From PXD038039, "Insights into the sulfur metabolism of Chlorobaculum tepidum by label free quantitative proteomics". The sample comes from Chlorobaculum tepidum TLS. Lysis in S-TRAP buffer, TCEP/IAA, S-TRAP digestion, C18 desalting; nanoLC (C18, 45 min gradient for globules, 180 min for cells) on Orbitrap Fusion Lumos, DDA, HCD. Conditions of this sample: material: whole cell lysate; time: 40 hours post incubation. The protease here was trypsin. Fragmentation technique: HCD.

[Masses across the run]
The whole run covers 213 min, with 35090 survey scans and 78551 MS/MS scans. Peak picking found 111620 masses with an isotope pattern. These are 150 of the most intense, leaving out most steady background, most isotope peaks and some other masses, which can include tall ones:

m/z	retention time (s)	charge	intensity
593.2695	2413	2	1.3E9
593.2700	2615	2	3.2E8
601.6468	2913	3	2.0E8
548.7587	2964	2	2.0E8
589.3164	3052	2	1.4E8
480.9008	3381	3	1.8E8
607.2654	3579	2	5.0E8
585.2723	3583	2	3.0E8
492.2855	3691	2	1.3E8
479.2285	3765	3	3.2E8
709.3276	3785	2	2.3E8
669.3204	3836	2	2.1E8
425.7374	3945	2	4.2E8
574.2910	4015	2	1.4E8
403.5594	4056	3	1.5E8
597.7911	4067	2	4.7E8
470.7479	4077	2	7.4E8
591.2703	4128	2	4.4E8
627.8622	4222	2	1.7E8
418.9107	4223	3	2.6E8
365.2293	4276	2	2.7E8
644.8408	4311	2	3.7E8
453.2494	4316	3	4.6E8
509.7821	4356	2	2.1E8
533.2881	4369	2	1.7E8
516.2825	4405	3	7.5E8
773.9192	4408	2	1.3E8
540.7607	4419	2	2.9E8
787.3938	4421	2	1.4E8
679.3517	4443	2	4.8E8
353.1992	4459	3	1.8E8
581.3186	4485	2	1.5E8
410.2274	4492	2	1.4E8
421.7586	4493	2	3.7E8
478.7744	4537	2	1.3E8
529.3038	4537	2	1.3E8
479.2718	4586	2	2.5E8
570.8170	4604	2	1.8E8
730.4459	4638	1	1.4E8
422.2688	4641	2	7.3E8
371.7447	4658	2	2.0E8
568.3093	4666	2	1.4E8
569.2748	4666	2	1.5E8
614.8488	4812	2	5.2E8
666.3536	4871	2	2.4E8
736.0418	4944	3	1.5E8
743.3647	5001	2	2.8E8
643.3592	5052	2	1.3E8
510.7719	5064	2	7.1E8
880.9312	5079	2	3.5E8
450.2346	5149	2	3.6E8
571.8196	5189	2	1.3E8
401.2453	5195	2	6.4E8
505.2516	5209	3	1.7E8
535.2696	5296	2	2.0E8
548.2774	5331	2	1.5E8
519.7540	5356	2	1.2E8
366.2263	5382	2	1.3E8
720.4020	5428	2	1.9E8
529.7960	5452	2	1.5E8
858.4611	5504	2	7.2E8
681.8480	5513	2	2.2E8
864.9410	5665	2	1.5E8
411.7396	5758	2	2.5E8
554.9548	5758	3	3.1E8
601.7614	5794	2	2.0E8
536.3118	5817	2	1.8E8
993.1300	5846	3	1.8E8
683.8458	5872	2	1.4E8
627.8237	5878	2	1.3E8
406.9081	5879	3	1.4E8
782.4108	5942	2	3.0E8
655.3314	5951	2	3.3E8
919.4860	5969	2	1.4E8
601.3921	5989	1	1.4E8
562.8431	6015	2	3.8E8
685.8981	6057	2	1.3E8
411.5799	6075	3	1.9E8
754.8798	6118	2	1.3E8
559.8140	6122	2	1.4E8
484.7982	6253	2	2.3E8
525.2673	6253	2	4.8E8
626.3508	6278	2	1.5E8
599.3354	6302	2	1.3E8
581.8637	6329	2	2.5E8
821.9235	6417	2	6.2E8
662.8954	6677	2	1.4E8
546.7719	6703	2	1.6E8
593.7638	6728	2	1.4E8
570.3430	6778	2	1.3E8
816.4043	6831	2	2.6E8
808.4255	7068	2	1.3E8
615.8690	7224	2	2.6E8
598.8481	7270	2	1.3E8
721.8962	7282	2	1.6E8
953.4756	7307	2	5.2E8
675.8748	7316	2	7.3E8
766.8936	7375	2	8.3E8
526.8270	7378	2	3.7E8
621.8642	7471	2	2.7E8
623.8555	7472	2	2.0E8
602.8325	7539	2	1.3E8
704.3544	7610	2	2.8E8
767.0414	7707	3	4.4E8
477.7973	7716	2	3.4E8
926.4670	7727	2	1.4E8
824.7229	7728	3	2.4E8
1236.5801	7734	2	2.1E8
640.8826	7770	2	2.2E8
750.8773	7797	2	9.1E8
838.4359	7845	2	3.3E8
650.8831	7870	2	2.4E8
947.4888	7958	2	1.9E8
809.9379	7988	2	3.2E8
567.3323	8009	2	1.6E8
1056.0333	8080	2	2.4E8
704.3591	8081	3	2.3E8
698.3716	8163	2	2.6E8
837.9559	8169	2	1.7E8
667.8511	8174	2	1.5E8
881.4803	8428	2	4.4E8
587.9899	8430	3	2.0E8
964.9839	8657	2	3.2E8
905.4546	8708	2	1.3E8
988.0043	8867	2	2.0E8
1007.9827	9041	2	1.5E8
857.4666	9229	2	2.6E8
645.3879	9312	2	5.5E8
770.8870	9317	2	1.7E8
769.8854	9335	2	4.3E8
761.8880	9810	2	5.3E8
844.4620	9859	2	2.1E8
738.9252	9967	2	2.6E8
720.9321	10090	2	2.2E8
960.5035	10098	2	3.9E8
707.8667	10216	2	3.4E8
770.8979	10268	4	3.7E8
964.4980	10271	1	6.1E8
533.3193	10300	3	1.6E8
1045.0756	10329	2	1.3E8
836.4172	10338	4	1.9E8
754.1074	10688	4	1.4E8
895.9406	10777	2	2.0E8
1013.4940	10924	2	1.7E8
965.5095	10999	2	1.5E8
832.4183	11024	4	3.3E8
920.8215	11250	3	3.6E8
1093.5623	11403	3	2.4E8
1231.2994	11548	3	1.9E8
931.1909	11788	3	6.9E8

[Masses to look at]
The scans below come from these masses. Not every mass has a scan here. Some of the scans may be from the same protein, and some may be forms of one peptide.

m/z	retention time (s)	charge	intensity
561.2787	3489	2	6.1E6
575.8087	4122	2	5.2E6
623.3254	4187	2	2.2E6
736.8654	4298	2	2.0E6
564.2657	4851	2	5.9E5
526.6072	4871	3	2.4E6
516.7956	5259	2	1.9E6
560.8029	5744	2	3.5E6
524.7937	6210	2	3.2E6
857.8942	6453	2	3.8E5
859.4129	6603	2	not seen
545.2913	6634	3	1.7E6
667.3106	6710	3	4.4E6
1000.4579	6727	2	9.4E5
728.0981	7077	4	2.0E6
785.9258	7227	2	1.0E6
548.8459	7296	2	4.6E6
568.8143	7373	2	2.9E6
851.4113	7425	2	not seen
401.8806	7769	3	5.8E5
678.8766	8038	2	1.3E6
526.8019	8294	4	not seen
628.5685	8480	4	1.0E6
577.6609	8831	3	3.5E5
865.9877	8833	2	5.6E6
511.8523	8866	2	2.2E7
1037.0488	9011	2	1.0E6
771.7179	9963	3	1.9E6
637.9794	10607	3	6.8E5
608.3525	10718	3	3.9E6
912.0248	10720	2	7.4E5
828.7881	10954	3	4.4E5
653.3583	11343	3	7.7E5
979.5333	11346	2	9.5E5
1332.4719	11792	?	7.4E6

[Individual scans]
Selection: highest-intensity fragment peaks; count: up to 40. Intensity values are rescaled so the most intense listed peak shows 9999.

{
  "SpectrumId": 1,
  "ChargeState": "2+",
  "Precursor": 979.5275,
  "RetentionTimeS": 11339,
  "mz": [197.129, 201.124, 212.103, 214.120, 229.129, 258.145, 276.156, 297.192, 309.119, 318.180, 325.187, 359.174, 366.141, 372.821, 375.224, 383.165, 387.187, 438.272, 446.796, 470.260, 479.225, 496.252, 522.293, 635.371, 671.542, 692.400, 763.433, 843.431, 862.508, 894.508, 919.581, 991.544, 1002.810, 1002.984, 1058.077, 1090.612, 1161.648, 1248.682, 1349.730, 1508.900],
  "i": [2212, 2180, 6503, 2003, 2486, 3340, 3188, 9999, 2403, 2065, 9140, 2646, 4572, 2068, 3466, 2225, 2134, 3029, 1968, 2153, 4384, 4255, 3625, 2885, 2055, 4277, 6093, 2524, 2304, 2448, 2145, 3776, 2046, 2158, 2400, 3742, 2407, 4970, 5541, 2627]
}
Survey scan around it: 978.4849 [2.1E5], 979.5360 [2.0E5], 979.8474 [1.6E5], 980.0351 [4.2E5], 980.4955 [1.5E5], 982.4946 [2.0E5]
Annotated peaks: 212.103 int. NP, 258.145 y2-H2O, 276.156 y2, 309.119 b4-NH3, 318.180 int. GLF, 325.187 int. PGGL, 366.141 b5-NH3, 375.224 y3, 383.165 b5, 387.187 int. SAVE, 438.272 int. PGGLL, 479.225 b6-NH3, 496.252 b6, 522.293 y4, 635.371 y5, 692.400 y6, 763.433 y7, 862.508 y8, 991.544 y9, 1090.612 y10, 1161.648 y11, 1248.682 y12, 1349.730 y13
Suggested sequence: GNPGGLLTSAVEVAGLFVEK [very likely]
Protein: Carboxyl-terminal protease (ctpA-2, Q8KAA8)

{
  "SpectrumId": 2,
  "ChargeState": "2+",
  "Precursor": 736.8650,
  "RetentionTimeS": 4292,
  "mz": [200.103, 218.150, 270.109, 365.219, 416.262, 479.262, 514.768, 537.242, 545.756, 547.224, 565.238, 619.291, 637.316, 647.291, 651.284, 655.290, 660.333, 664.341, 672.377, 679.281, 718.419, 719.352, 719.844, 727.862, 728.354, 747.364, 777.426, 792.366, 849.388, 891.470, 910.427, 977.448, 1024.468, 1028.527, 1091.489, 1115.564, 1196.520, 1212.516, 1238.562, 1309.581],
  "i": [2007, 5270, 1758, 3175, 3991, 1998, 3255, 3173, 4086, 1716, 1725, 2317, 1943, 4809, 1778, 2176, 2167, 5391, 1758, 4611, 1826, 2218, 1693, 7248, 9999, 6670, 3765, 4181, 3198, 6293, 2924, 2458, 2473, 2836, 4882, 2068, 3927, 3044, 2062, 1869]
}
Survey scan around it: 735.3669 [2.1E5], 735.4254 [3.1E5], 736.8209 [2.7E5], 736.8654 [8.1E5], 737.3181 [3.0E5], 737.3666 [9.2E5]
Annotated peaks: 200.103 b2, 218.150 y2, 365.219 y3, 479.262 y4, 514.768 y9(2+), 545.756 b11-H2O(2+), 565.238 b6-NH3, 619.291 b12-H2O(2+), 637.316 y12(2+), 664.341 y6, 679.281 b7-NH3, 727.862 parent-H2O(2+), 728.354 parent-NH3(2+), 777.426 y7, 792.366 b8-NH3, 849.388 b9-NH3, 891.470 y8, 977.448 b10-NH3, 1028.527 y9, 1091.489 b11-NH3, 1115.564 y10, 1238.562 b12-NH3
Suggested sequence: QAGTSHNLGQNFAK [near certain]
Protein: Proline--tRNA ligase (proS, Q8KCD1)

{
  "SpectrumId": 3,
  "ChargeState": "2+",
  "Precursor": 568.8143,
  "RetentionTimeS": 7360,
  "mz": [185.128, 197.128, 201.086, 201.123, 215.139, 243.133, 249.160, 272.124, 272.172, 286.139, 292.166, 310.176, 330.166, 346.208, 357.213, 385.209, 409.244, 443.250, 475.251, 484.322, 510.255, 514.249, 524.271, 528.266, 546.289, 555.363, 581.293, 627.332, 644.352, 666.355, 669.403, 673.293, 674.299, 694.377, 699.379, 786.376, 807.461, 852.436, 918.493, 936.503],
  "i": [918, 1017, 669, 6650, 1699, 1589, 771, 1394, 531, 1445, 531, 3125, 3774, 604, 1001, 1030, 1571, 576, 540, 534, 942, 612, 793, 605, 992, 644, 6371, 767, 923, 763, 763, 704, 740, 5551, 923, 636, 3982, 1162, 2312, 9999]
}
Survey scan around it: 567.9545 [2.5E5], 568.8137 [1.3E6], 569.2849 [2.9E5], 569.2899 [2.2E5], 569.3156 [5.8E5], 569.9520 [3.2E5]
Annotated peaks: 201.123 b2, 215.139 int. IE-CO, 243.133 int. IE, 272.124 int. GDV, 286.139 int. LGD, 292.166 y2-H2O, 310.176 y2, 330.166 b3, 385.209 int. LGDV, 409.244 y3, 443.250 b4, 524.271 y4, 581.293 y5, 694.377 y6, 807.461 y7, 918.493 y8-H2O, 936.503 y8
Suggested sequence: SIELLGDVYK [near certain]
Protein: Carboxyl-terminal protease (ctpA-2, Q8KAA8)

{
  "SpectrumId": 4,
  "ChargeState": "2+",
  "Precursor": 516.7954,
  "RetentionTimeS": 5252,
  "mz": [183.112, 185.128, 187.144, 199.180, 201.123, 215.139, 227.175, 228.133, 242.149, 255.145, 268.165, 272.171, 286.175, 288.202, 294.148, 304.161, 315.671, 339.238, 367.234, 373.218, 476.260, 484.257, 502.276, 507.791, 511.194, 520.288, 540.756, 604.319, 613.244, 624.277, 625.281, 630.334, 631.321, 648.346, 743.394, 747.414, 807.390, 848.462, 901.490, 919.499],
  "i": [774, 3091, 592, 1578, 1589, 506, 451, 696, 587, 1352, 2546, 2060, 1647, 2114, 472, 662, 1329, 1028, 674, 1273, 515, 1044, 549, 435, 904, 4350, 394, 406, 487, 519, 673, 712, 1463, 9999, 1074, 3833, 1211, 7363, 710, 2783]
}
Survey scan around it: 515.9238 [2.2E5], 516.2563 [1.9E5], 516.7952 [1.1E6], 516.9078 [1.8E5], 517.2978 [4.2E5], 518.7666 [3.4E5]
Annotated peaks: 183.112 int. TV-H2O, 185.128 b2, 201.123 int. TV, 228.133 int. VQ, 255.145 y2-NH3, 268.165 b3-H2O, 272.171 y2, 286.175 b3, 315.671 y5-H2O(2+), 367.234 b4-H2O, 373.218 y3, 502.276 y4-H2O, 507.791 parent-H2O(2+), 520.288 y4, 630.334 y5-H2O, 631.321 y5-NH3, 648.346 y5, 747.414 y6, 848.462 y7, 901.490 y8-H2O, 919.499 y8
Suggested sequence: LATVQFTPR [near certain]
Protein: Carbon-nitrogen hydrolase family protein (CT0274, Q8KFP8)

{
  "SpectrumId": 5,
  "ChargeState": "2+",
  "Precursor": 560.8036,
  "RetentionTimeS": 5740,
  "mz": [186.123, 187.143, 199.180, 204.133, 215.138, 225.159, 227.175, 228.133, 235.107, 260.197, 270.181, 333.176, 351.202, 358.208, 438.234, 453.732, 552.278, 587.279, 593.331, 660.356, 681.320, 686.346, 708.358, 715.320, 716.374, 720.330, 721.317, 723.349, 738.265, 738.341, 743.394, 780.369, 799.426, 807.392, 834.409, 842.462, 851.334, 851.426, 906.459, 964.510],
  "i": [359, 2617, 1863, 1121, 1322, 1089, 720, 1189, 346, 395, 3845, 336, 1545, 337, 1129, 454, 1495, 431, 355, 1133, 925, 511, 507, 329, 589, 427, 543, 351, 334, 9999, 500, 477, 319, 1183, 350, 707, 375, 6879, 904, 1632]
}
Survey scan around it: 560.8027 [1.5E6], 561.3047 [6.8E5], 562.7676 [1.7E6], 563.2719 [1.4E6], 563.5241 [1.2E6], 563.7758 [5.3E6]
Annotated peaks: 186.123 y2-H2O, 199.180 int. IL-CO, 204.133 y2, 227.175 int. IL, 235.107 int. SF, 270.181 b3, 351.202 y3, 438.234 y4, 552.278 y5, 681.320 y6, 720.330 y7-H2O, 721.317 y7-NH3, 738.341 y7, 851.426 y8, 964.510 y9
Suggested sequence: GVILGENSFGK [near certain]
Protein: Carboxyl-terminal protease (ctpA-2, Q8KAA8)

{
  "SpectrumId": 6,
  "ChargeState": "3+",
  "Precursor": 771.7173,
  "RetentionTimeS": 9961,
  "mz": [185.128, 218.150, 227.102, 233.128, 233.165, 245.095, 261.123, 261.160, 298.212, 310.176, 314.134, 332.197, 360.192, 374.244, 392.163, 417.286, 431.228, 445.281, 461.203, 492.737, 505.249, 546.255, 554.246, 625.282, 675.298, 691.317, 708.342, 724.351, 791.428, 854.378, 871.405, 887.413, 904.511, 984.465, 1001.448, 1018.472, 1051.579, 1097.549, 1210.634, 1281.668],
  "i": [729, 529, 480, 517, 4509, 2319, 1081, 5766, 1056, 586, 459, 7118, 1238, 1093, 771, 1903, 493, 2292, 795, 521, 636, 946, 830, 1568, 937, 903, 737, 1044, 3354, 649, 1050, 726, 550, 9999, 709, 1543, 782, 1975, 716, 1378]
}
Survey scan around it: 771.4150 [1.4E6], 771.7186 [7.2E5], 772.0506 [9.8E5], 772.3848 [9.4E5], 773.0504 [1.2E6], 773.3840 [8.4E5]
Annotated peaks: 218.150 y2, 505.249 b5-H2O, 691.317 b7-NH3, 708.342 b7, 791.428 y7, 854.378 b8-NH3, 871.405 b8, 904.511 y8, 1001.448 b9-NH3, 1018.472 b9, 1051.579 y9
Suggested sequence: QTGHVNAYFPM[+15.9949]FIPESFIAK [very likely]
Protein: Proline--tRNA ligase (proS, Q8KCD1)
Apparently also in the isolation window: FLAIIPYVADEYK, charge 2, m/z 771.42; its peaks: 261.160 b2, 310.176 y2, 332.197 b3, 445.281 b4, 554.246 y4, 625.282 y5, 724.351 y6, 887.413 y7, 984.465 y8, 1097.549 y9, 1210.634 y10, 1281.668 y11

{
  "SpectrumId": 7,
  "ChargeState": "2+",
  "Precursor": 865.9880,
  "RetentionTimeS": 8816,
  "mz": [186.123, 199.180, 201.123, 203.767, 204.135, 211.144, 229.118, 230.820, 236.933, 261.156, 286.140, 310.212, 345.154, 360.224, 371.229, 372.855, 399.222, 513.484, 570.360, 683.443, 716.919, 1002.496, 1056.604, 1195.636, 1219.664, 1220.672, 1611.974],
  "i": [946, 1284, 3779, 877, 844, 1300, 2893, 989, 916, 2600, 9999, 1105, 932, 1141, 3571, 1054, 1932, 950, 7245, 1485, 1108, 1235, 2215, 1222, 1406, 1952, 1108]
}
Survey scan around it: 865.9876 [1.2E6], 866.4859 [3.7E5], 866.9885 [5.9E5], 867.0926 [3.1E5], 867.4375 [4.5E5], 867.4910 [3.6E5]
Annotated peaks: 186.123 y2-H2O, 201.123 int. DL-CO, 204.135 y2, 211.144 int. LP, 229.118 int. DL, 261.156 y3, 286.140 b3, 310.212 int. PLV, 360.224 y4, 371.229 a4, 399.222 b4, 570.360 y6, 683.443 y7, 1056.604 y11, 1219.664 y12, 1220.672 y12 iso1
Suggested sequence: IGDLIYTSGQLPLVGGK [near certain]
Protein: Endoribonuclease L-PSP/chorismate mutase-like domain-containing protein (CT1173, Q8KD81)

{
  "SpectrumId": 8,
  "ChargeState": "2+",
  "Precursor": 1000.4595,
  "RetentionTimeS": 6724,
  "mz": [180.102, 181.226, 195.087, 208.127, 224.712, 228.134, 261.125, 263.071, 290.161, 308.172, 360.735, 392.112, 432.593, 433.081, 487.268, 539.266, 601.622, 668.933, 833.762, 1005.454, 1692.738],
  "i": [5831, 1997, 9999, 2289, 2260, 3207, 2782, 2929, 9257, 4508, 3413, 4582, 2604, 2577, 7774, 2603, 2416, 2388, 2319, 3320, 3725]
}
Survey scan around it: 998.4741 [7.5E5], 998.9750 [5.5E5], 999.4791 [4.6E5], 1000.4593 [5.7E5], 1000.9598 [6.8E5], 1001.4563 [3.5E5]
Annotated peaks: 195.087 b2, 290.161 b3-H2O, 308.172 b3, 487.268 y4, 1692.738 y15
Suggested sequence: HGIPTFVDDSENNSPGWK [toss-up]
Protein: Proline--tRNA ligase (proS, Q8KCD1), if the peptide is right

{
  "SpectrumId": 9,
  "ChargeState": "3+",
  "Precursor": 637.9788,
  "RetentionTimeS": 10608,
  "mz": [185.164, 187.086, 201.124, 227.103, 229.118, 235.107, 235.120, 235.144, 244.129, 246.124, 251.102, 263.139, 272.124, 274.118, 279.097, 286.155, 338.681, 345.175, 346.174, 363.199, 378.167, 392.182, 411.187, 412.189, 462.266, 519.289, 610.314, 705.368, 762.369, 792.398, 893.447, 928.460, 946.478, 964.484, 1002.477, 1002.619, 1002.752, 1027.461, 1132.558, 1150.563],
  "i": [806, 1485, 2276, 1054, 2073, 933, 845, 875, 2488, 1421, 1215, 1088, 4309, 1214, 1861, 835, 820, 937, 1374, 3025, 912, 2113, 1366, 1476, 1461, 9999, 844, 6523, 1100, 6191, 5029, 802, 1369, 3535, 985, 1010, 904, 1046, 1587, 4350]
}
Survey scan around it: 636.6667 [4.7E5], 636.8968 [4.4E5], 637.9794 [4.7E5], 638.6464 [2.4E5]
Annotated peaks: 201.124 int. LD-CO, 229.118 int. LD, 235.144 int. YV-CO, 244.129 a3, 246.124 int. SW-CO, 251.102 int. DY-CO, 263.139 int. YV, 272.124 b3, 274.118 int. SW, 279.097 int. DY, 286.155 int. VW, 345.175 int. GVST, 346.174 y3-NH3, 363.199 y3, 378.167 int. DYV, 392.182 int. LDY, 462.266 y4, 519.289 y5, 705.368 y6, 762.369 b7, 792.398 y7, 893.447 y8, 946.478 y9-H2O, 964.484 y9, 1132.558 y10-H2O, 1150.563 y10
Suggested sequence: DGVLDYVWATSWGVSTR [near certain]
Protein: Proline--tRNA ligase (proS, Q8KCD1)

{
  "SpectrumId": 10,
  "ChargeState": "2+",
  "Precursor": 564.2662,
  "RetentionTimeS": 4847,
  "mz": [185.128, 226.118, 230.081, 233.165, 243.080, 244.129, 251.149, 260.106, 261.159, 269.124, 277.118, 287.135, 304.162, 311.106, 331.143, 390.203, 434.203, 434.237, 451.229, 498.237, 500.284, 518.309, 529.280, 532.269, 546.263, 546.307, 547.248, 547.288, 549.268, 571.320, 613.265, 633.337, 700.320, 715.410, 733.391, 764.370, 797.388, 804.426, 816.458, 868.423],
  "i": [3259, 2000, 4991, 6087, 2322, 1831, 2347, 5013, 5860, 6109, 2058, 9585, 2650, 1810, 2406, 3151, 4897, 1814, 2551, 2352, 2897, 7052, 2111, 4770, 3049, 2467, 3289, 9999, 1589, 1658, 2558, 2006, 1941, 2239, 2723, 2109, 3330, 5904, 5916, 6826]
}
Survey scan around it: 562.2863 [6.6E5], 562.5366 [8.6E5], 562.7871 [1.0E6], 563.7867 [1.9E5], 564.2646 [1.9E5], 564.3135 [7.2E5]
Annotated peaks: 243.080 b2-NH3, 260.106 b2, 331.143 b3, 434.237 y4-CH4SO, 498.237 y4, 532.269 parent-CH4SO(2+), 549.268 y5-CH4SO, 613.265 y5, 733.391 y7-CH4SO, 797.388 y7, 804.426 y8-CH4SO, 868.423 y8
Suggested sequence: MQAALDGM[+15.9949]FK [very likely]
Protein: Proline--tRNA ligase (proS, Q8KCD1)

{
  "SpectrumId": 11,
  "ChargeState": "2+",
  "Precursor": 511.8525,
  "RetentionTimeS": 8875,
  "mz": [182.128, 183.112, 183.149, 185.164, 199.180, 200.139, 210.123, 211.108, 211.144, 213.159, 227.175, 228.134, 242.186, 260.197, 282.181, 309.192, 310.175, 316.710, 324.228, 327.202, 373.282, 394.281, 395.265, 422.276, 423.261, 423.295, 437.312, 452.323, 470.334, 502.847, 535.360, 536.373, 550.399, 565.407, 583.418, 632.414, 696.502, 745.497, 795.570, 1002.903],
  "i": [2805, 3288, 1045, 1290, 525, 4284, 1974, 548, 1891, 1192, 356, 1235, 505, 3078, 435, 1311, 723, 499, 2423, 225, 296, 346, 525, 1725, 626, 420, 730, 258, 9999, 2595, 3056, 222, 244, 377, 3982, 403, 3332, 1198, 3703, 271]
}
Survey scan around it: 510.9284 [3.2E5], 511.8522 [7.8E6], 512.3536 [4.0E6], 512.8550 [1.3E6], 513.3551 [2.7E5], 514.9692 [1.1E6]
Annotated peaks: 183.149 int. IP-CO, 185.164 int. VI-CO, 199.180 int. II-CO, 200.139 a2, 210.123 b2-H2O, 211.108 b2-NH3, 211.144 int. IP, 213.159 int. VI, 227.175 int. II, 228.134 b2, 242.186 y2-H2O, 260.197 y2, 309.192 b3-H2O, 310.175 b3-NH3, 324.228 int. IIP, 327.202 b3, 373.282 y3, 422.276 b4-H2O, 423.261 b4-NH3, 423.295 int. VIIP, 437.312 int. IIPI, 452.323 y4-H2O, 470.334 y4, 502.847 parent-H2O(2+), 535.360 b5-H2O, 583.418 y5, 632.414 b6-H2O, 696.502 y6, 745.497 b7-H2O, 795.570 y7
Suggested sequence: QVVIIPILK [near certain]
Protein: Proline--tRNA ligase (proS, Q8KCD1)

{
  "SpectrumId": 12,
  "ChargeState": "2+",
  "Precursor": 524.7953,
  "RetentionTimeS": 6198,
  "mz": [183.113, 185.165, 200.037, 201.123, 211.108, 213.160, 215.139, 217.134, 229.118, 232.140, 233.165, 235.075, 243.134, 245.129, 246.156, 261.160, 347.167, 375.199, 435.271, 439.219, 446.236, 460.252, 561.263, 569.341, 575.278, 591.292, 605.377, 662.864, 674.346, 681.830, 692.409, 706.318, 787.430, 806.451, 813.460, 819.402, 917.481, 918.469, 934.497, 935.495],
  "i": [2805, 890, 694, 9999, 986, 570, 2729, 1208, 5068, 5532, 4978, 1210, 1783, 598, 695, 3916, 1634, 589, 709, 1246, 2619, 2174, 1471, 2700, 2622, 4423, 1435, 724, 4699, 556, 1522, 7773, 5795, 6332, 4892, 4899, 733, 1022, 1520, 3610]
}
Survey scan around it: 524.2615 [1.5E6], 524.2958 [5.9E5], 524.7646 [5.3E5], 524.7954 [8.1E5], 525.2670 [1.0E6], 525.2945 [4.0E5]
Annotated peaks: 215.139 a2, 243.134 b2, 435.271 y3, 605.377 y5, 692.409 y6, 806.451 y7, 917.481 y8-H2O, 918.469 y8-NH3, 935.495 y8
Suggested sequence: IENSGLLFR [near certain]
Protein: Carboxyl-terminal protease (ctpA-2, Q8KAA8)
Apparently also in the isolation window: EVIDMLDGR, charge 2, m/z 524.26; its peaks: 229.118 b2, 232.140 y2, 347.167 y3, 460.252 y4, 591.292 y5, 706.318 y6, 819.402 y7

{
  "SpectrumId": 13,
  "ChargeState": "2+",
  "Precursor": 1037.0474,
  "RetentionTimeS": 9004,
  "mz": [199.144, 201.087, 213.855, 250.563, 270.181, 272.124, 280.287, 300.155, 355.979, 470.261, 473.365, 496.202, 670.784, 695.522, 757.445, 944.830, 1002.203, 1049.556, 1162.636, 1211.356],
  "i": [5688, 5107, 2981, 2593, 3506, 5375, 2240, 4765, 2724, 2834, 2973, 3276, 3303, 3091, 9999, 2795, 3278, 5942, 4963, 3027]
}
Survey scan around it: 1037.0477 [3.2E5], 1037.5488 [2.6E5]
Annotated peaks: 199.144 b2, 201.087 int. AE, 270.181 b3, 272.124 int. AEA, 300.155 int. VAE, 470.261 b5, 757.445 y7, 1049.556 y9, 1162.636 y10
Suggested sequence: VVAEAPGTWLYEPDTAIIK [very likely]
Protein: THUMP-like domain-containing protein (CT0100, Q8KG68)

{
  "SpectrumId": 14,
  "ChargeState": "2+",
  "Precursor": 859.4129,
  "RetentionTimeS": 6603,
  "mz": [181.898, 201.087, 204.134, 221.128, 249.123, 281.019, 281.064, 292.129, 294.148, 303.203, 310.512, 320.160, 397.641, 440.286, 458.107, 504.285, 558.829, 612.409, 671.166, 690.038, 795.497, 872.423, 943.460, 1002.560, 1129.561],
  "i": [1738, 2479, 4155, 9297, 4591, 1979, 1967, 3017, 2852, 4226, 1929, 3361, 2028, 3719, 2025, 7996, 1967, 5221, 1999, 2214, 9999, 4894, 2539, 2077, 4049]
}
Annotated peaks: 204.134 y2, 221.128 a2, 249.123 b2, 303.203 y3, 320.160 b3, 612.409 y6
Suggested sequence: TFAEEYM[+15.9949]AM[+15.9949]PVIVGK [very likely]
Protein: Proline--tRNA ligase (proS, Q8KCD1)

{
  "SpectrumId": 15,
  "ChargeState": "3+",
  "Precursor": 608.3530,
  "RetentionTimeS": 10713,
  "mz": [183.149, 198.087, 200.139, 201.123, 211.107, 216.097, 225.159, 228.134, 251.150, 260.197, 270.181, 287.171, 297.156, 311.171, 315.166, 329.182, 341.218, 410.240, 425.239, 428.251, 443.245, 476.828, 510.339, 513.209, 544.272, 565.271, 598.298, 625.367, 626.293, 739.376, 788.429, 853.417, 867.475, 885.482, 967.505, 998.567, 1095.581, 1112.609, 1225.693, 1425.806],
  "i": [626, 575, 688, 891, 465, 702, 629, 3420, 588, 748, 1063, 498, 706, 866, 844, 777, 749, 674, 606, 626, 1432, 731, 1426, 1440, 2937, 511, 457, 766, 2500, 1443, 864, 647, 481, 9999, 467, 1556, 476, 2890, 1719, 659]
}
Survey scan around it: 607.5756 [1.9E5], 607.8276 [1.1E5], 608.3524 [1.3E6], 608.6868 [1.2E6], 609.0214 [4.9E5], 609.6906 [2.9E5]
Annotated peaks: 198.087 int. QS-H2O, 200.139 int. VQ-CO, 201.123 int. SI, 216.097 int. QS, 228.134 int. VQ, 251.150 int. HI, 260.197 y2, 270.181 b3, 297.156 int. VQS-H2O, 311.171 int. QSI-H2O, 315.166 int. VQS, 329.182 int. QSI, 341.218 int. LVQ, 428.251 int. LVQS, 443.245 y7(2+), 510.339 y4, 513.209 int. PYDH, 625.367 y5, 626.293 int. PYDHI, 739.376 int. PYDHIL, 788.429 y6, 867.475 y7-H2O, 885.482 y7, 998.567 y8, 1095.581 y9-NH3, 1112.609 y9, 1225.693 y10, 1425.806 y12
Suggested sequence: GLVQSIINLPYDHILK [near certain]
Protein: Carboxyl-terminal protease (ctpA-2, Q8KAA8)

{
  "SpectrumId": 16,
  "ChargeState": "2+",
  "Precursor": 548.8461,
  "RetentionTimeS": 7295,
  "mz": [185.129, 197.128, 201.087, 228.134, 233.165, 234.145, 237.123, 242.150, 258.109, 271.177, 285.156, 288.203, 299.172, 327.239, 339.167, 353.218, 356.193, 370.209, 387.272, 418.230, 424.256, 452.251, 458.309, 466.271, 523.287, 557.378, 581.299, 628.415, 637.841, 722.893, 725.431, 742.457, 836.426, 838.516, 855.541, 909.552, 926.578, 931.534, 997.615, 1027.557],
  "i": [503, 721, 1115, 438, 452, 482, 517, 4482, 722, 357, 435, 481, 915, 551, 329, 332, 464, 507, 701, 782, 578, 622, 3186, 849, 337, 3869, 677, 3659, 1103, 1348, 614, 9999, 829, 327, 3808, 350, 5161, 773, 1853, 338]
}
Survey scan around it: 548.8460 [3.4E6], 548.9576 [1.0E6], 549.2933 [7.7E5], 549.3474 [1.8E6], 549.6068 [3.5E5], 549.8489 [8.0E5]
Annotated peaks: 185.129 int. AL, 228.134 int. LN, 242.150 b3, 271.177 y2-NH3, 285.156 int. NAV, 288.203 y2, 299.172 int. ALN, 356.193 int. NAVA, 370.209 int. AALN, 387.272 y3, 452.251 b5-NH3, 458.309 y4, 523.287 b6-NH3, 557.378 y5, 628.415 y6, 725.431 y7-NH3, 742.457 y7, 838.516 y8-NH3, 855.541 y8, 909.552 y9-NH3, 926.578 y9, 997.615 y10
Suggested sequence: VAALNAVAVLR [near certain]
Protein: Endoribonuclease L-PSP/chorismate mutase-like domain-containing protein (CT1173, Q8KD81)

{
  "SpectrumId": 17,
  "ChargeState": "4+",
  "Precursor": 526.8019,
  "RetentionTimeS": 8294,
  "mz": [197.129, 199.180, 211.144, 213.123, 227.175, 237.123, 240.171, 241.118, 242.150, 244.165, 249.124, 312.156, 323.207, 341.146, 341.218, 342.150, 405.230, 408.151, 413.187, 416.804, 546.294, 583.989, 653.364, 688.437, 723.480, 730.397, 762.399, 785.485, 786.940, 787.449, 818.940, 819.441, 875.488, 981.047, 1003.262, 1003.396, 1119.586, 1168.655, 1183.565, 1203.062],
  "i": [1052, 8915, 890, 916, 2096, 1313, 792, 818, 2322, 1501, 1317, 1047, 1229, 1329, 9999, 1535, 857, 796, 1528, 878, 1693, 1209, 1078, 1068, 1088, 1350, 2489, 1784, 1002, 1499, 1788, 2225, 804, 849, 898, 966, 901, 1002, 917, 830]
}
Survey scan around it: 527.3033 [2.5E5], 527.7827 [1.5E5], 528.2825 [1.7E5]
Annotated peaks: 199.180 a2, 211.144 int. LP, 227.175 b2, 242.150 int. IGA, 244.165 y2, 323.207 y3-H2O, 341.218 y3, 546.294 y15(3+), 583.989 y16(3+), 653.364 y12(2+), 723.480 y7, 730.397 y14-CH4SO(2+), 762.399 y14(2+), 786.940 y15-CH4SO(2+), 787.449 y15-CH4SO(2+) iso1, 818.940 y15(2+), 819.441 y15(2+) iso1, 875.488 y16(2+), 1168.655 y11
Suggested sequence: LIGALIM[+15.9949]AHSDDKGLVLPPK [very likely]
Protein: Proline--tRNA ligase (proS, Q8KCD1)

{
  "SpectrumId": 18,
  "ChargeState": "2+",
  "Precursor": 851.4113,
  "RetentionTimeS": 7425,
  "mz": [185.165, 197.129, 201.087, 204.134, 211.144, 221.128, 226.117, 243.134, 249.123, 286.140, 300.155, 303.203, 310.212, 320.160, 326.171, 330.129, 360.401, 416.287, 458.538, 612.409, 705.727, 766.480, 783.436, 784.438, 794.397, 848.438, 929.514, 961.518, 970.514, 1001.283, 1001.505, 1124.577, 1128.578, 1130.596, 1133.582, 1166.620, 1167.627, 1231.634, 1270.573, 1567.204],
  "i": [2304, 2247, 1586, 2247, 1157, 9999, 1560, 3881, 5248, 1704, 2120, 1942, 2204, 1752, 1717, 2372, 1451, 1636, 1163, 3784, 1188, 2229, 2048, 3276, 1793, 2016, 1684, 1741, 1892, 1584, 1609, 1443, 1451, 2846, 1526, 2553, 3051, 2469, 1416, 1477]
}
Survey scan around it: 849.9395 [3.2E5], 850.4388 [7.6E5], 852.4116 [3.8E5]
Against scan 14, this peptide measures about 16.00 Da lighter. The peaks in common include that scan's b2, b3, y2, y3 and y6.
Annotated peaks: 204.134 y2, 221.128 a2, 249.123 b2, 303.203 y3, 310.212 int. PVI, 320.160 b3, 330.129 int. AEE, 416.287 y4, 612.409 y6, 766.480 y8-CH4SO, 961.518 y9, 1124.577 y10
Suggested sequence: TFAEEYMAM[+15.9949]PVIVGK [toss-up]; else TFAEEYM[+15.9949]AMPVIVGK [toss-up]
Positional isomers that this scan does not fully resolve.
Protein: Proline--tRNA ligase (proS, Q8KCD1)

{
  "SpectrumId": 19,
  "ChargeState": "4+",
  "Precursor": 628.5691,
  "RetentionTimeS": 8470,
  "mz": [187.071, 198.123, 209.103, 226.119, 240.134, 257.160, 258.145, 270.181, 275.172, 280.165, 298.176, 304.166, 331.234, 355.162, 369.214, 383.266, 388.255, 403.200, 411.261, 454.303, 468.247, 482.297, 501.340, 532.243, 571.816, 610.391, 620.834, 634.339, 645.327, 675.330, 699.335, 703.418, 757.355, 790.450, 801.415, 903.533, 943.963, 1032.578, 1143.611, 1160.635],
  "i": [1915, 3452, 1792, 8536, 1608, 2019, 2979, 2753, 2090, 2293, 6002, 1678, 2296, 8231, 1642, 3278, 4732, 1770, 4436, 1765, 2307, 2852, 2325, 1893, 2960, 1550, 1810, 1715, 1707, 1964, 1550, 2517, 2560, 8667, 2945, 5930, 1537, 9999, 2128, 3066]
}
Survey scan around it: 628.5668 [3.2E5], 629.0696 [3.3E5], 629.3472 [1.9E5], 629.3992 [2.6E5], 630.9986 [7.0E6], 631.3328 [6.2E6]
Annotated peaks: 304.166 b3, 634.339 y5, 675.330 y17(3+), 943.963 y16(2+), 1143.611 y10-H2O
Suggested sequence: GFVIAHWDGTHETEALIKEETK [toss-up]
Protein: Proline--tRNA ligase (proS, Q8KCD1), if the peptide is right

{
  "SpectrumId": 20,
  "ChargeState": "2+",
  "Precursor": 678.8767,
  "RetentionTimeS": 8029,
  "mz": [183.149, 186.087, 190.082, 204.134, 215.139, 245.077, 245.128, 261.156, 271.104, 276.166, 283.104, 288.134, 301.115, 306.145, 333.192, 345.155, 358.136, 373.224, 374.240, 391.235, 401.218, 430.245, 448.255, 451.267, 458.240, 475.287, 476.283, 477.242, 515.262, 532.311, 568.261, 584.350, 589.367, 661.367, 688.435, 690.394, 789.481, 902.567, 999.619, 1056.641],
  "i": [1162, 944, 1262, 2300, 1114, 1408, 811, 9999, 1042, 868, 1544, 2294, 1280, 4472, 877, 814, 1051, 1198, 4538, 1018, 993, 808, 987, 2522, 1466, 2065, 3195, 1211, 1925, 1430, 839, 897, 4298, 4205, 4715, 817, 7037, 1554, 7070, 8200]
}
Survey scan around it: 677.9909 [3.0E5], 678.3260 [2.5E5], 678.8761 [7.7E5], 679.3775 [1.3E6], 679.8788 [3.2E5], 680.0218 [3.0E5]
Annotated peaks: 186.087 int. GQ, 215.139 int. LT, 276.166 y2, 283.104 b3-H2O, 301.115 b3, 358.136 b4, 476.283 y4, 589.367 y5, 688.435 y6, 789.481 y7, 902.567 y8, 999.619 y9, 1056.641 y10
Suggested sequence: DGQGPLTVISLTR [near certain]
Protein: Carboxyl-terminal protease (ctpA-2, Q8KAA8)

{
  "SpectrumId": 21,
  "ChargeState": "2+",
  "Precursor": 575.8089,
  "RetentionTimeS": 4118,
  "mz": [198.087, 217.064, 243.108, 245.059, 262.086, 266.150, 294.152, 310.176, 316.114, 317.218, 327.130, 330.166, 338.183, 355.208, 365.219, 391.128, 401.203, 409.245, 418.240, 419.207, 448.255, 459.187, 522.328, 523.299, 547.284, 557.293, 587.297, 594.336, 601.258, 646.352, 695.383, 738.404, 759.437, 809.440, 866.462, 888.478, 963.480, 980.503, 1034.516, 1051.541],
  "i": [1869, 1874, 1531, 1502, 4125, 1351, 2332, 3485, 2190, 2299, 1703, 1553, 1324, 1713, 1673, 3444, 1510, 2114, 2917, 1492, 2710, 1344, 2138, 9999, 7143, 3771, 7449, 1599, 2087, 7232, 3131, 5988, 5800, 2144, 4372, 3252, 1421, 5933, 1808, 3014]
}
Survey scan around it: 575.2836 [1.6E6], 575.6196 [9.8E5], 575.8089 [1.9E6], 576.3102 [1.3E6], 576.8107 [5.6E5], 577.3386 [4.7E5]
Annotated peaks: 243.108 int. ANG, 310.176 y2, 330.166 int. SEL, 401.203 int. ASEL, 409.245 y3, 522.328 y4, 738.404 y6, 809.440 y7, 866.462 y8, 963.480 y9-NH3, 980.503 y9, 1034.516 y10-NH3, 1051.541 y10
Suggested sequence: VANGASELVYK [near certain]
Protein: Endoribonuclease L-PSP/chorismate mutase-like domain-containing protein (CT1173, Q8KD81)
Apparently also in the isolation window: M[+15.9949]NELVEAATR, charge 2, m/z 575.28; its peaks: 262.086 b2, 391.128 b3, 418.240 y4, 547.284 y5, 646.352 y6, 759.437 y7, 888.478 y8

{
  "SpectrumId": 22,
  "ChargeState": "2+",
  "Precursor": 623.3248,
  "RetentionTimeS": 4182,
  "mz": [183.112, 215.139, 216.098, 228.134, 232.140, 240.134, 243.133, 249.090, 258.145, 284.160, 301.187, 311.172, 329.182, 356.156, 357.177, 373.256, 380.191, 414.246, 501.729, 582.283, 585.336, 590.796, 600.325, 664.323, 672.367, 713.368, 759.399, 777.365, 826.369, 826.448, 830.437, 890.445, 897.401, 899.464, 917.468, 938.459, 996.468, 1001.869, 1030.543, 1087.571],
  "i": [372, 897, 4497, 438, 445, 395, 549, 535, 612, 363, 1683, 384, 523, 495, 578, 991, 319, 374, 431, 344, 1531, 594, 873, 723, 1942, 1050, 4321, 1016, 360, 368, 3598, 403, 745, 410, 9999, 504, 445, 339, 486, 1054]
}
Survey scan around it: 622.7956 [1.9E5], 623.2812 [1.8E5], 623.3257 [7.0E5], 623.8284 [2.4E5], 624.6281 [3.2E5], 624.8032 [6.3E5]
Annotated peaks: 216.098 b3, 240.134 int. GLS-H2O, 258.145 int. GLS, 301.187 a4, 311.172 b4-H2O, 329.182 b4, 373.256 y3, 585.336 y5, 672.367 y6, 759.399 y7, 830.437 y8, 899.464 y9-H2O, 917.468 y9, 1030.543 y10, 1087.571 y11
Suggested sequence: SAGLSASSPDVVR [near certain]
Protein: THUMP-like domain-containing protein (CT0100, Q8KG68)

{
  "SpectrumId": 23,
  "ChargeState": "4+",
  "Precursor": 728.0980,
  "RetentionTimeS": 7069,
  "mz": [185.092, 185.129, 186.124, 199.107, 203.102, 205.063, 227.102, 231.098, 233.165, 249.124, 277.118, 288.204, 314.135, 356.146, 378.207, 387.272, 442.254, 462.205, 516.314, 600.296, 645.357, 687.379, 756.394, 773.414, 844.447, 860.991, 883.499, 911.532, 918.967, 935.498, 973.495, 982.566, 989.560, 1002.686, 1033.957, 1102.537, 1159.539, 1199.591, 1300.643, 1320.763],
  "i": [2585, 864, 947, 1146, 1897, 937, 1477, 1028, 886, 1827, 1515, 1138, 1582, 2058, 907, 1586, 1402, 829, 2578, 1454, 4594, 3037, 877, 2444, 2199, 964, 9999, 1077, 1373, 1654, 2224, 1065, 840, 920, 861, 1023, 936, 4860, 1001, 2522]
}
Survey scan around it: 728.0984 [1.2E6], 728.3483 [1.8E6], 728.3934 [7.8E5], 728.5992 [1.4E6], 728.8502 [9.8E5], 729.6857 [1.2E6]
Annotated peaks: 185.092 b2-H2O, 199.107 int. TP, 203.102 b2, 227.102 int. PE, 231.098 int. TE, 249.124 int. EF-CO, 277.118 int. EF, 288.204 y2, 314.135 b3-H2O, 356.146 int. PEE, 378.207 y6-H2O(2+), 387.272 y3, 516.314 y4, 600.296 y10(2+), 645.357 y5, 756.394 y6-NH3, 773.414 y6, 844.447 y7, 973.495 y8, 1102.537 y9, 1159.539 y20(2+), 1199.591 y10, 1300.643 y11
Suggested sequence: TTEFLWQEGHTAHATPEEAQEEVIR [near certain]
Protein: Proline--tRNA ligase (proS, Q8KCD1)
Apparently also in the isolation window: GM[+15.9949]SAVNTGKPIQVPVGGEVLGR, charge 3, m/z 728.06; its peaks: 205.063 b2, 462.205 b5, 687.379 y7, 883.499 y9, 982.566 y10, 1320.763 y13

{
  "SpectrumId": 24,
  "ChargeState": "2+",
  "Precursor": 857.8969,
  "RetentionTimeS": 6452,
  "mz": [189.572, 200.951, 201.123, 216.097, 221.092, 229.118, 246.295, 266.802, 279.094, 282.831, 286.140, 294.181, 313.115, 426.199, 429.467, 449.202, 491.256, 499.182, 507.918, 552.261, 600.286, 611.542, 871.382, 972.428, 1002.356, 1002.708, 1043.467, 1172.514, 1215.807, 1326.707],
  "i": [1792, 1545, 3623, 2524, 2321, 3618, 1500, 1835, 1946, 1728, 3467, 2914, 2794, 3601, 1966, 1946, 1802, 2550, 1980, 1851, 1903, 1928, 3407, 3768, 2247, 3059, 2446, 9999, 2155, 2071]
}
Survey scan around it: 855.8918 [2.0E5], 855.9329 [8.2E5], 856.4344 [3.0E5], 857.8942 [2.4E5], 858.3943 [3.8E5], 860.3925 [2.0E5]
Annotated peaks: 201.123 a2, 216.097 int. NT, 229.118 b2, 294.181 y2, 426.199 b4-H2O, 552.261 y4, 871.382 y6, 972.428 y7, 1043.467 y8, 1172.514 y9
Suggested sequence: LDNTVEATTW[+31.9898]EEFK [very likely]
Protein: Proline--tRNA ligase (proS, Q8KCD1)

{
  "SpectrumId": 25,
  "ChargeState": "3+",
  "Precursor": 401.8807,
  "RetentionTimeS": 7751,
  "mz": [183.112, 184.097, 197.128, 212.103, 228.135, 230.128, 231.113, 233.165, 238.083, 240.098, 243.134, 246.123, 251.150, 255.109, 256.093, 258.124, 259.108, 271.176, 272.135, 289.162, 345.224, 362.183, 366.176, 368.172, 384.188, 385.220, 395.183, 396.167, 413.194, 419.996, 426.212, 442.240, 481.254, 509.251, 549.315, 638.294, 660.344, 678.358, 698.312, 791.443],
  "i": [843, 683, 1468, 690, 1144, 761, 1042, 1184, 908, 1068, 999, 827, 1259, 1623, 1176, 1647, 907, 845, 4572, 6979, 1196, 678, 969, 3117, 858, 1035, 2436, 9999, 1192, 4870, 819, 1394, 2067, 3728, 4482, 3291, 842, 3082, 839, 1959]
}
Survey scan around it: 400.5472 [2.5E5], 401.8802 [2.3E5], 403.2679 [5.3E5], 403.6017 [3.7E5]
Annotated peaks: 228.135 int. LN, 243.134 int. LE, 251.150 int. HL, 258.124 b2-H2O, 259.108 b2-NH3, 272.135 y2-NH3, 289.162 y2, 385.220 y3-NH3, 395.183 b3-H2O, 396.167 b3-NH3, 413.194 b3, 509.251 b4-NH3, 549.315 y4, 638.294 b5-NH3, 660.344 y5-H2O, 678.358 y5, 791.443 y6
Suggested sequence: QFHLEFLNR [near certain]
Protein: THUMP-like domain-containing protein (CT0100, Q8KG68)

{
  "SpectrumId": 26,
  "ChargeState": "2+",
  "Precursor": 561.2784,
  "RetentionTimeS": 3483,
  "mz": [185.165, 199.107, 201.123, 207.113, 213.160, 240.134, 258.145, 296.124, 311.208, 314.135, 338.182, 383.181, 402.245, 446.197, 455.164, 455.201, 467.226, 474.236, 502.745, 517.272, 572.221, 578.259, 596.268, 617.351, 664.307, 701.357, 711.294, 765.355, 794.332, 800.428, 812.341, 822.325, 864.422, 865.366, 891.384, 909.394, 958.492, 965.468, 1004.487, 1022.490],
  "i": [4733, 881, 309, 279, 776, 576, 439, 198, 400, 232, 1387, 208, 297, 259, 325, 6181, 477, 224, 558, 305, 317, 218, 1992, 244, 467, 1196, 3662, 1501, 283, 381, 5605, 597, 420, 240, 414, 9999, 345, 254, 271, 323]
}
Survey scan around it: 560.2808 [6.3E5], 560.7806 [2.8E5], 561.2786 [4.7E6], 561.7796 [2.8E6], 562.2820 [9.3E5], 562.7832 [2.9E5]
Annotated peaks: 185.165 a2, 199.107 int. PT, 213.160 b2, 296.124 int. PTD-H2O, 314.135 int. PTD, 338.182 y2, 446.197 y7-H2O(2+), 455.201 y7(2+), 467.226 y3, 572.221 int. PTDEE, 578.259 y4-H2O, 596.268 y4, 711.294 y5, 794.332 y6-H2O, 812.341 y6, 891.384 y7-H2O, 909.394 y7
Suggested sequence: VIPTDEEYR [near certain]
Protein: Proline--tRNA ligase (proS, Q8KCD1)
Apparently also in the isolation window: VGTVTM[+15.9949]DQVR, charge 2, m/z 561.28; its peaks: 258.145 b3, 402.245 y3, 517.272 y4, 664.307 y5, 765.355 y6, 864.422 y7, 965.468 y8, 1022.490 y9

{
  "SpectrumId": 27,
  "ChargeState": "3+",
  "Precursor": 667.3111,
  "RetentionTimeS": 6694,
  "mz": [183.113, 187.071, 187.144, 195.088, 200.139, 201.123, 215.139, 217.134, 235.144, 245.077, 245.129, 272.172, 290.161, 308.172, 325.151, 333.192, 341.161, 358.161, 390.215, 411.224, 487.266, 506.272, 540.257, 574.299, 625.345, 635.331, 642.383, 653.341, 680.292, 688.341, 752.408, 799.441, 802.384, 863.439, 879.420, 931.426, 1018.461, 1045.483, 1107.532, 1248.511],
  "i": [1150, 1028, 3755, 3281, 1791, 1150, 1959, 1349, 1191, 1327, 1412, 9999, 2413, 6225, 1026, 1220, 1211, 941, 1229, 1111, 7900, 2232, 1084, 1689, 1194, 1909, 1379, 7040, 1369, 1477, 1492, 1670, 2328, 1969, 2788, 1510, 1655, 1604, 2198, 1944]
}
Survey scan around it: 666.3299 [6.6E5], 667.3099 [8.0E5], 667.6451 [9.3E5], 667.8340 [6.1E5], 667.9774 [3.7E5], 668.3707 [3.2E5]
Annotated peaks: 195.088 b2, 290.161 b3-H2O, 308.172 b3, 333.192 y2, 341.161 int. PGW, 390.215 y3, 487.266 y4, 506.272 b5, 574.299 y5, 625.345 a6, 635.331 b6-H2O, 653.341 b6, 688.341 y6, 752.408 b7, 802.384 y7, 931.426 y8, 1018.461 y9, 1248.511 y11
Suggested sequence: HGIPTFVDDSENNSPGWK [near certain]
Protein: Proline--tRNA ligase (proS, Q8KCD1)

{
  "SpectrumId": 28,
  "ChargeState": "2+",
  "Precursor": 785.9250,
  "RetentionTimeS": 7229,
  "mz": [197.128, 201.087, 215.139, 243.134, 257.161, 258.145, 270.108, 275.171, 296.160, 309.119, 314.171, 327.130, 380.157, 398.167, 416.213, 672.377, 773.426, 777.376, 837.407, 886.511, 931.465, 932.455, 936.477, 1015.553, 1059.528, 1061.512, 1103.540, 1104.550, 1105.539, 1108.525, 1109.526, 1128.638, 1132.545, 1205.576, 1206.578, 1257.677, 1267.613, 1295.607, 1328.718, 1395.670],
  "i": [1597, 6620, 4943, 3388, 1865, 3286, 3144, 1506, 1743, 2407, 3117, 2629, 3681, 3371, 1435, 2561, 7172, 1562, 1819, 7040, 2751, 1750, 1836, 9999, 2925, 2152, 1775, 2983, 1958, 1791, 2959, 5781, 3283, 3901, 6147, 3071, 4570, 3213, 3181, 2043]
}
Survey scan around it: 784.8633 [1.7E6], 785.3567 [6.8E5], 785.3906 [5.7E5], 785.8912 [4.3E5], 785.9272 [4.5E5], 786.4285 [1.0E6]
Annotated peaks: 215.139 a2, 243.134 b2, 296.160 b3-H2O, 314.171 b3, 672.377 y6, 773.426 y7, 886.511 y8, 1015.553 y9, 1128.638 y10, 1257.677 y11, 1328.718 y12
Suggested sequence: ELAELEITNAAIQR [near certain]
Protein: THUMP-like domain-containing protein (CT0100, Q8KG68)

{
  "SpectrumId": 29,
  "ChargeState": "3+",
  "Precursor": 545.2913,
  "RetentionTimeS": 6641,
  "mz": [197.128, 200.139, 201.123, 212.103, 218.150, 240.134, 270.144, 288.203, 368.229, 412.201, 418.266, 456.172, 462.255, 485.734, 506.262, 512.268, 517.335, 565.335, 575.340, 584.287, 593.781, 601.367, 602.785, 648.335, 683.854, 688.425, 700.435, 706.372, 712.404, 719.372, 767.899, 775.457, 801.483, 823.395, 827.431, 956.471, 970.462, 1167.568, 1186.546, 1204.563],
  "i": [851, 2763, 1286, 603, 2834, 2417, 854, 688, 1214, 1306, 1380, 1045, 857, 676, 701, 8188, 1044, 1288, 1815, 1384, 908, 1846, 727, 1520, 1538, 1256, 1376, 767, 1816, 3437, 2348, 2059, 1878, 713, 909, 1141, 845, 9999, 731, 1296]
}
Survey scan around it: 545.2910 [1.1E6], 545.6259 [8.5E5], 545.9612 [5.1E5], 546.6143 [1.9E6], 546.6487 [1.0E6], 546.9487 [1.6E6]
Annotated peaks: 197.128 b2, 200.139 y2-H2O, 201.123 y2-NH3, 212.103 int. PN, 218.150 y2, 240.134 int. PAA, 368.229 int. PAAK, 418.266 y4, 456.172 int. PNED, 512.268 y14(3+), 565.335 y5, 584.287 y10(2+), 648.335 y11(2+), 683.854 y12(2+), 712.404 y6, 719.372 y13(2+), 767.899 y14(2+), 827.431 y7, 956.471 y8, 1167.568 y10
Suggested sequence: VPAAKPNEDFFSIAK [near certain]
Protein: Carboxyl-terminal protease (ctpA-2, Q8KAA8)

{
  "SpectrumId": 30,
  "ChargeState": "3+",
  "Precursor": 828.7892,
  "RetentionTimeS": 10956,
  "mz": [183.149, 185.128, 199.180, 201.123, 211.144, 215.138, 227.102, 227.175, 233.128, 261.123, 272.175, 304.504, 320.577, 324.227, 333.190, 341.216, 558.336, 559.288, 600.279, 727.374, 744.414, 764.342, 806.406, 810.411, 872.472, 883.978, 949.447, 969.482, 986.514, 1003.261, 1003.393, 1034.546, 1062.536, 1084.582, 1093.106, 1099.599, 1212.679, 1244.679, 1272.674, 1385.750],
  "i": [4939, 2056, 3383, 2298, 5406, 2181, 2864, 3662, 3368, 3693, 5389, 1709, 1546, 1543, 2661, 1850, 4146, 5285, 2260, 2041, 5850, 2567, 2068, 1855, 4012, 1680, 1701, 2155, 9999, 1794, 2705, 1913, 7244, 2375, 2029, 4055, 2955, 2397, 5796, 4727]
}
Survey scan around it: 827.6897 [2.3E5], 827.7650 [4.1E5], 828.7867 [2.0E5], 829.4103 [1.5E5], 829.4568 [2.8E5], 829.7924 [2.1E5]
Annotated peaks: 183.149 int. LP-CO, 199.180 int. IL-CO, 211.144 int. LP, 227.175 int. IL, 272.175 a2, 324.227 int. LPI, 341.216 int. LIN, 558.336 y5, 744.414 y6, 872.472 y7, 949.447 b7, 969.482 y8-NH3, 986.514 y8, 1034.546 a8, 1062.536 b8, 1084.582 y18-NH3(2+), 1093.106 y18(2+), 1099.599 y9, 1212.679 y10, 1244.679 a10, 1272.674 b10, 1385.750 b11
Suggested sequence: WIQSYRDLPILINQWANVVR [very likely]
Protein: Proline--tRNA ligase (proS, Q8KCD1)

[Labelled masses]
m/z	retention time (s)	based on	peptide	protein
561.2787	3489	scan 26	VIPTDEEYR	proS
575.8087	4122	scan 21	VANGASELVYK	Endoribonuclease L-PSP/chorismate mutase-like domain-containing protein (Q8KD81)
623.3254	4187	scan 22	SAGLSASSPDVVR	THUMP-like domain-containing protein (Q8KG68)
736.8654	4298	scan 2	QAGTSHNLGQNFAK	proS
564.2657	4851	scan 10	MQAALDGM[+15.9949]FK	proS
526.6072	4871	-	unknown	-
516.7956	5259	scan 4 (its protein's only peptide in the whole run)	LATVQFTPR	Carbon-nitrogen hydrolase family protein (Q8KFP8) (rests on one peptide)
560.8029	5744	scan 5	GVILGENSFGK	ctpA-2
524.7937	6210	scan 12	IENSGLLFR	ctpA-2
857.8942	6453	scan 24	LDNTVEATTW[+31.9898]EEFK	proS
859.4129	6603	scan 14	TFAEEYM[+15.9949]AM[+15.9949]PVIVGK	proS
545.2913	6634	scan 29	VPAAKPNEDFFSIAK	ctpA-2
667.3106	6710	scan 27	HGIPTFVDDSENNSPGWK	proS
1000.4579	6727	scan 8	HGIPTFVDDSENNSPGWK (uncertain)	proS, if the peptide is right
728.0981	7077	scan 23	TTEFLWQEGHTAHATPEEAQEEVIR	proS
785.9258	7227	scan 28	ELAELEITNAAIQR	THUMP-like domain-containing protein (Q8KG68)
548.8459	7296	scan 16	VAALNAVAVLR	Endoribonuclease L-PSP/chorismate mutase-like domain-containing protein (Q8KD81)
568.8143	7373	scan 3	SIELLGDVYK	ctpA-2
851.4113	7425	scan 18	TFAEEYMAM[+15.9949]PVIVGK (site uncertain)	proS
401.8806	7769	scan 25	QFHLEFLNR	THUMP-like domain-containing protein (Q8KG68)
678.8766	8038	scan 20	DGQGPLTVISLTR	ctpA-2
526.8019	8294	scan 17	LIGALIM[+15.9949]AHSDDKGLVLPPK	proS
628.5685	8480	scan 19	GFVIAHWDGTHETEALIKEETK (uncertain)	proS, if the peptide is right
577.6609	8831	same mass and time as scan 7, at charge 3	IGDLIYTSGQLPLVGGK	Endoribonuclease L-PSP/chorismate mutase-like domain-containing protein (Q8KD81)
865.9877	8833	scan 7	IGDLIYTSGQLPLVGGK	Endoribonuclease L-PSP/chorismate mutase-like domain-containing protein (Q8KD81)
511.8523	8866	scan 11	QVVIIPILK	proS
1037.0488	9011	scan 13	VVAEAPGTWLYEPDTAIIK	THUMP-like domain-containing protein (Q8KG68)
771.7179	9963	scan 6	QTGHVNAYFPM[+15.9949]FIPESFIAK	proS
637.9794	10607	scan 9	DGVLDYVWATSWGVSTR	proS
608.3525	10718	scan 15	GLVQSIINLPYDHILK	ctpA-2
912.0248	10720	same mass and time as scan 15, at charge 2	GLVQSIINLPYDHILK	ctpA-2
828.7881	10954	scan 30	WIQSYRDLPILINQWANVVR	proS
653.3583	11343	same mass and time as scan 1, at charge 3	GNPGGLLTSAVEVAGLFVEK	ctpA-2
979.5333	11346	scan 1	GNPGGLLTSAVEVAGLFVEK	ctpA-2
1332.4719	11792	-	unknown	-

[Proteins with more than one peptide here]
- Scans 1, 3, 5, 12, 15, 20 and 29: 7 peptides of Carboxyl-terminal protease (ctpA-2, Q8KAA8). These scans cover residues 41-65, 186-198, 258-277, 333-359 and 431-439 of its 574 residues.
- Scans 2, 6, 9, 10, 11, 14, 17, 18, 23, 24, 26, 27 and 30: 12 peptides of Proline--tRNA ligase (proS, Q8KCD1). These scans cover residues 48-77, 121-140, 151-175, 182-196, 223-236, 246-282, 287-295, 315-332, 400-413 and 445-453 of its 481 residues. Scans 8 and 19 may belong here too.
- Scans 7, 16 and 21: 3 peptides of Endoribonuclease L-PSP/chorismate mutase-like domain-containing protein (CT1173, Q8KD81). These scans cover residues 31-47, 71-81 and 112-122 of its 159 residues.
- Scans 13, 22, 25 and 28: 4 peptides of THUMP-like domain-containing protein (CT0100, Q8KG68). These scans cover residues 175-187, 273-291, 301-309 and 344-357 of its 399 residues.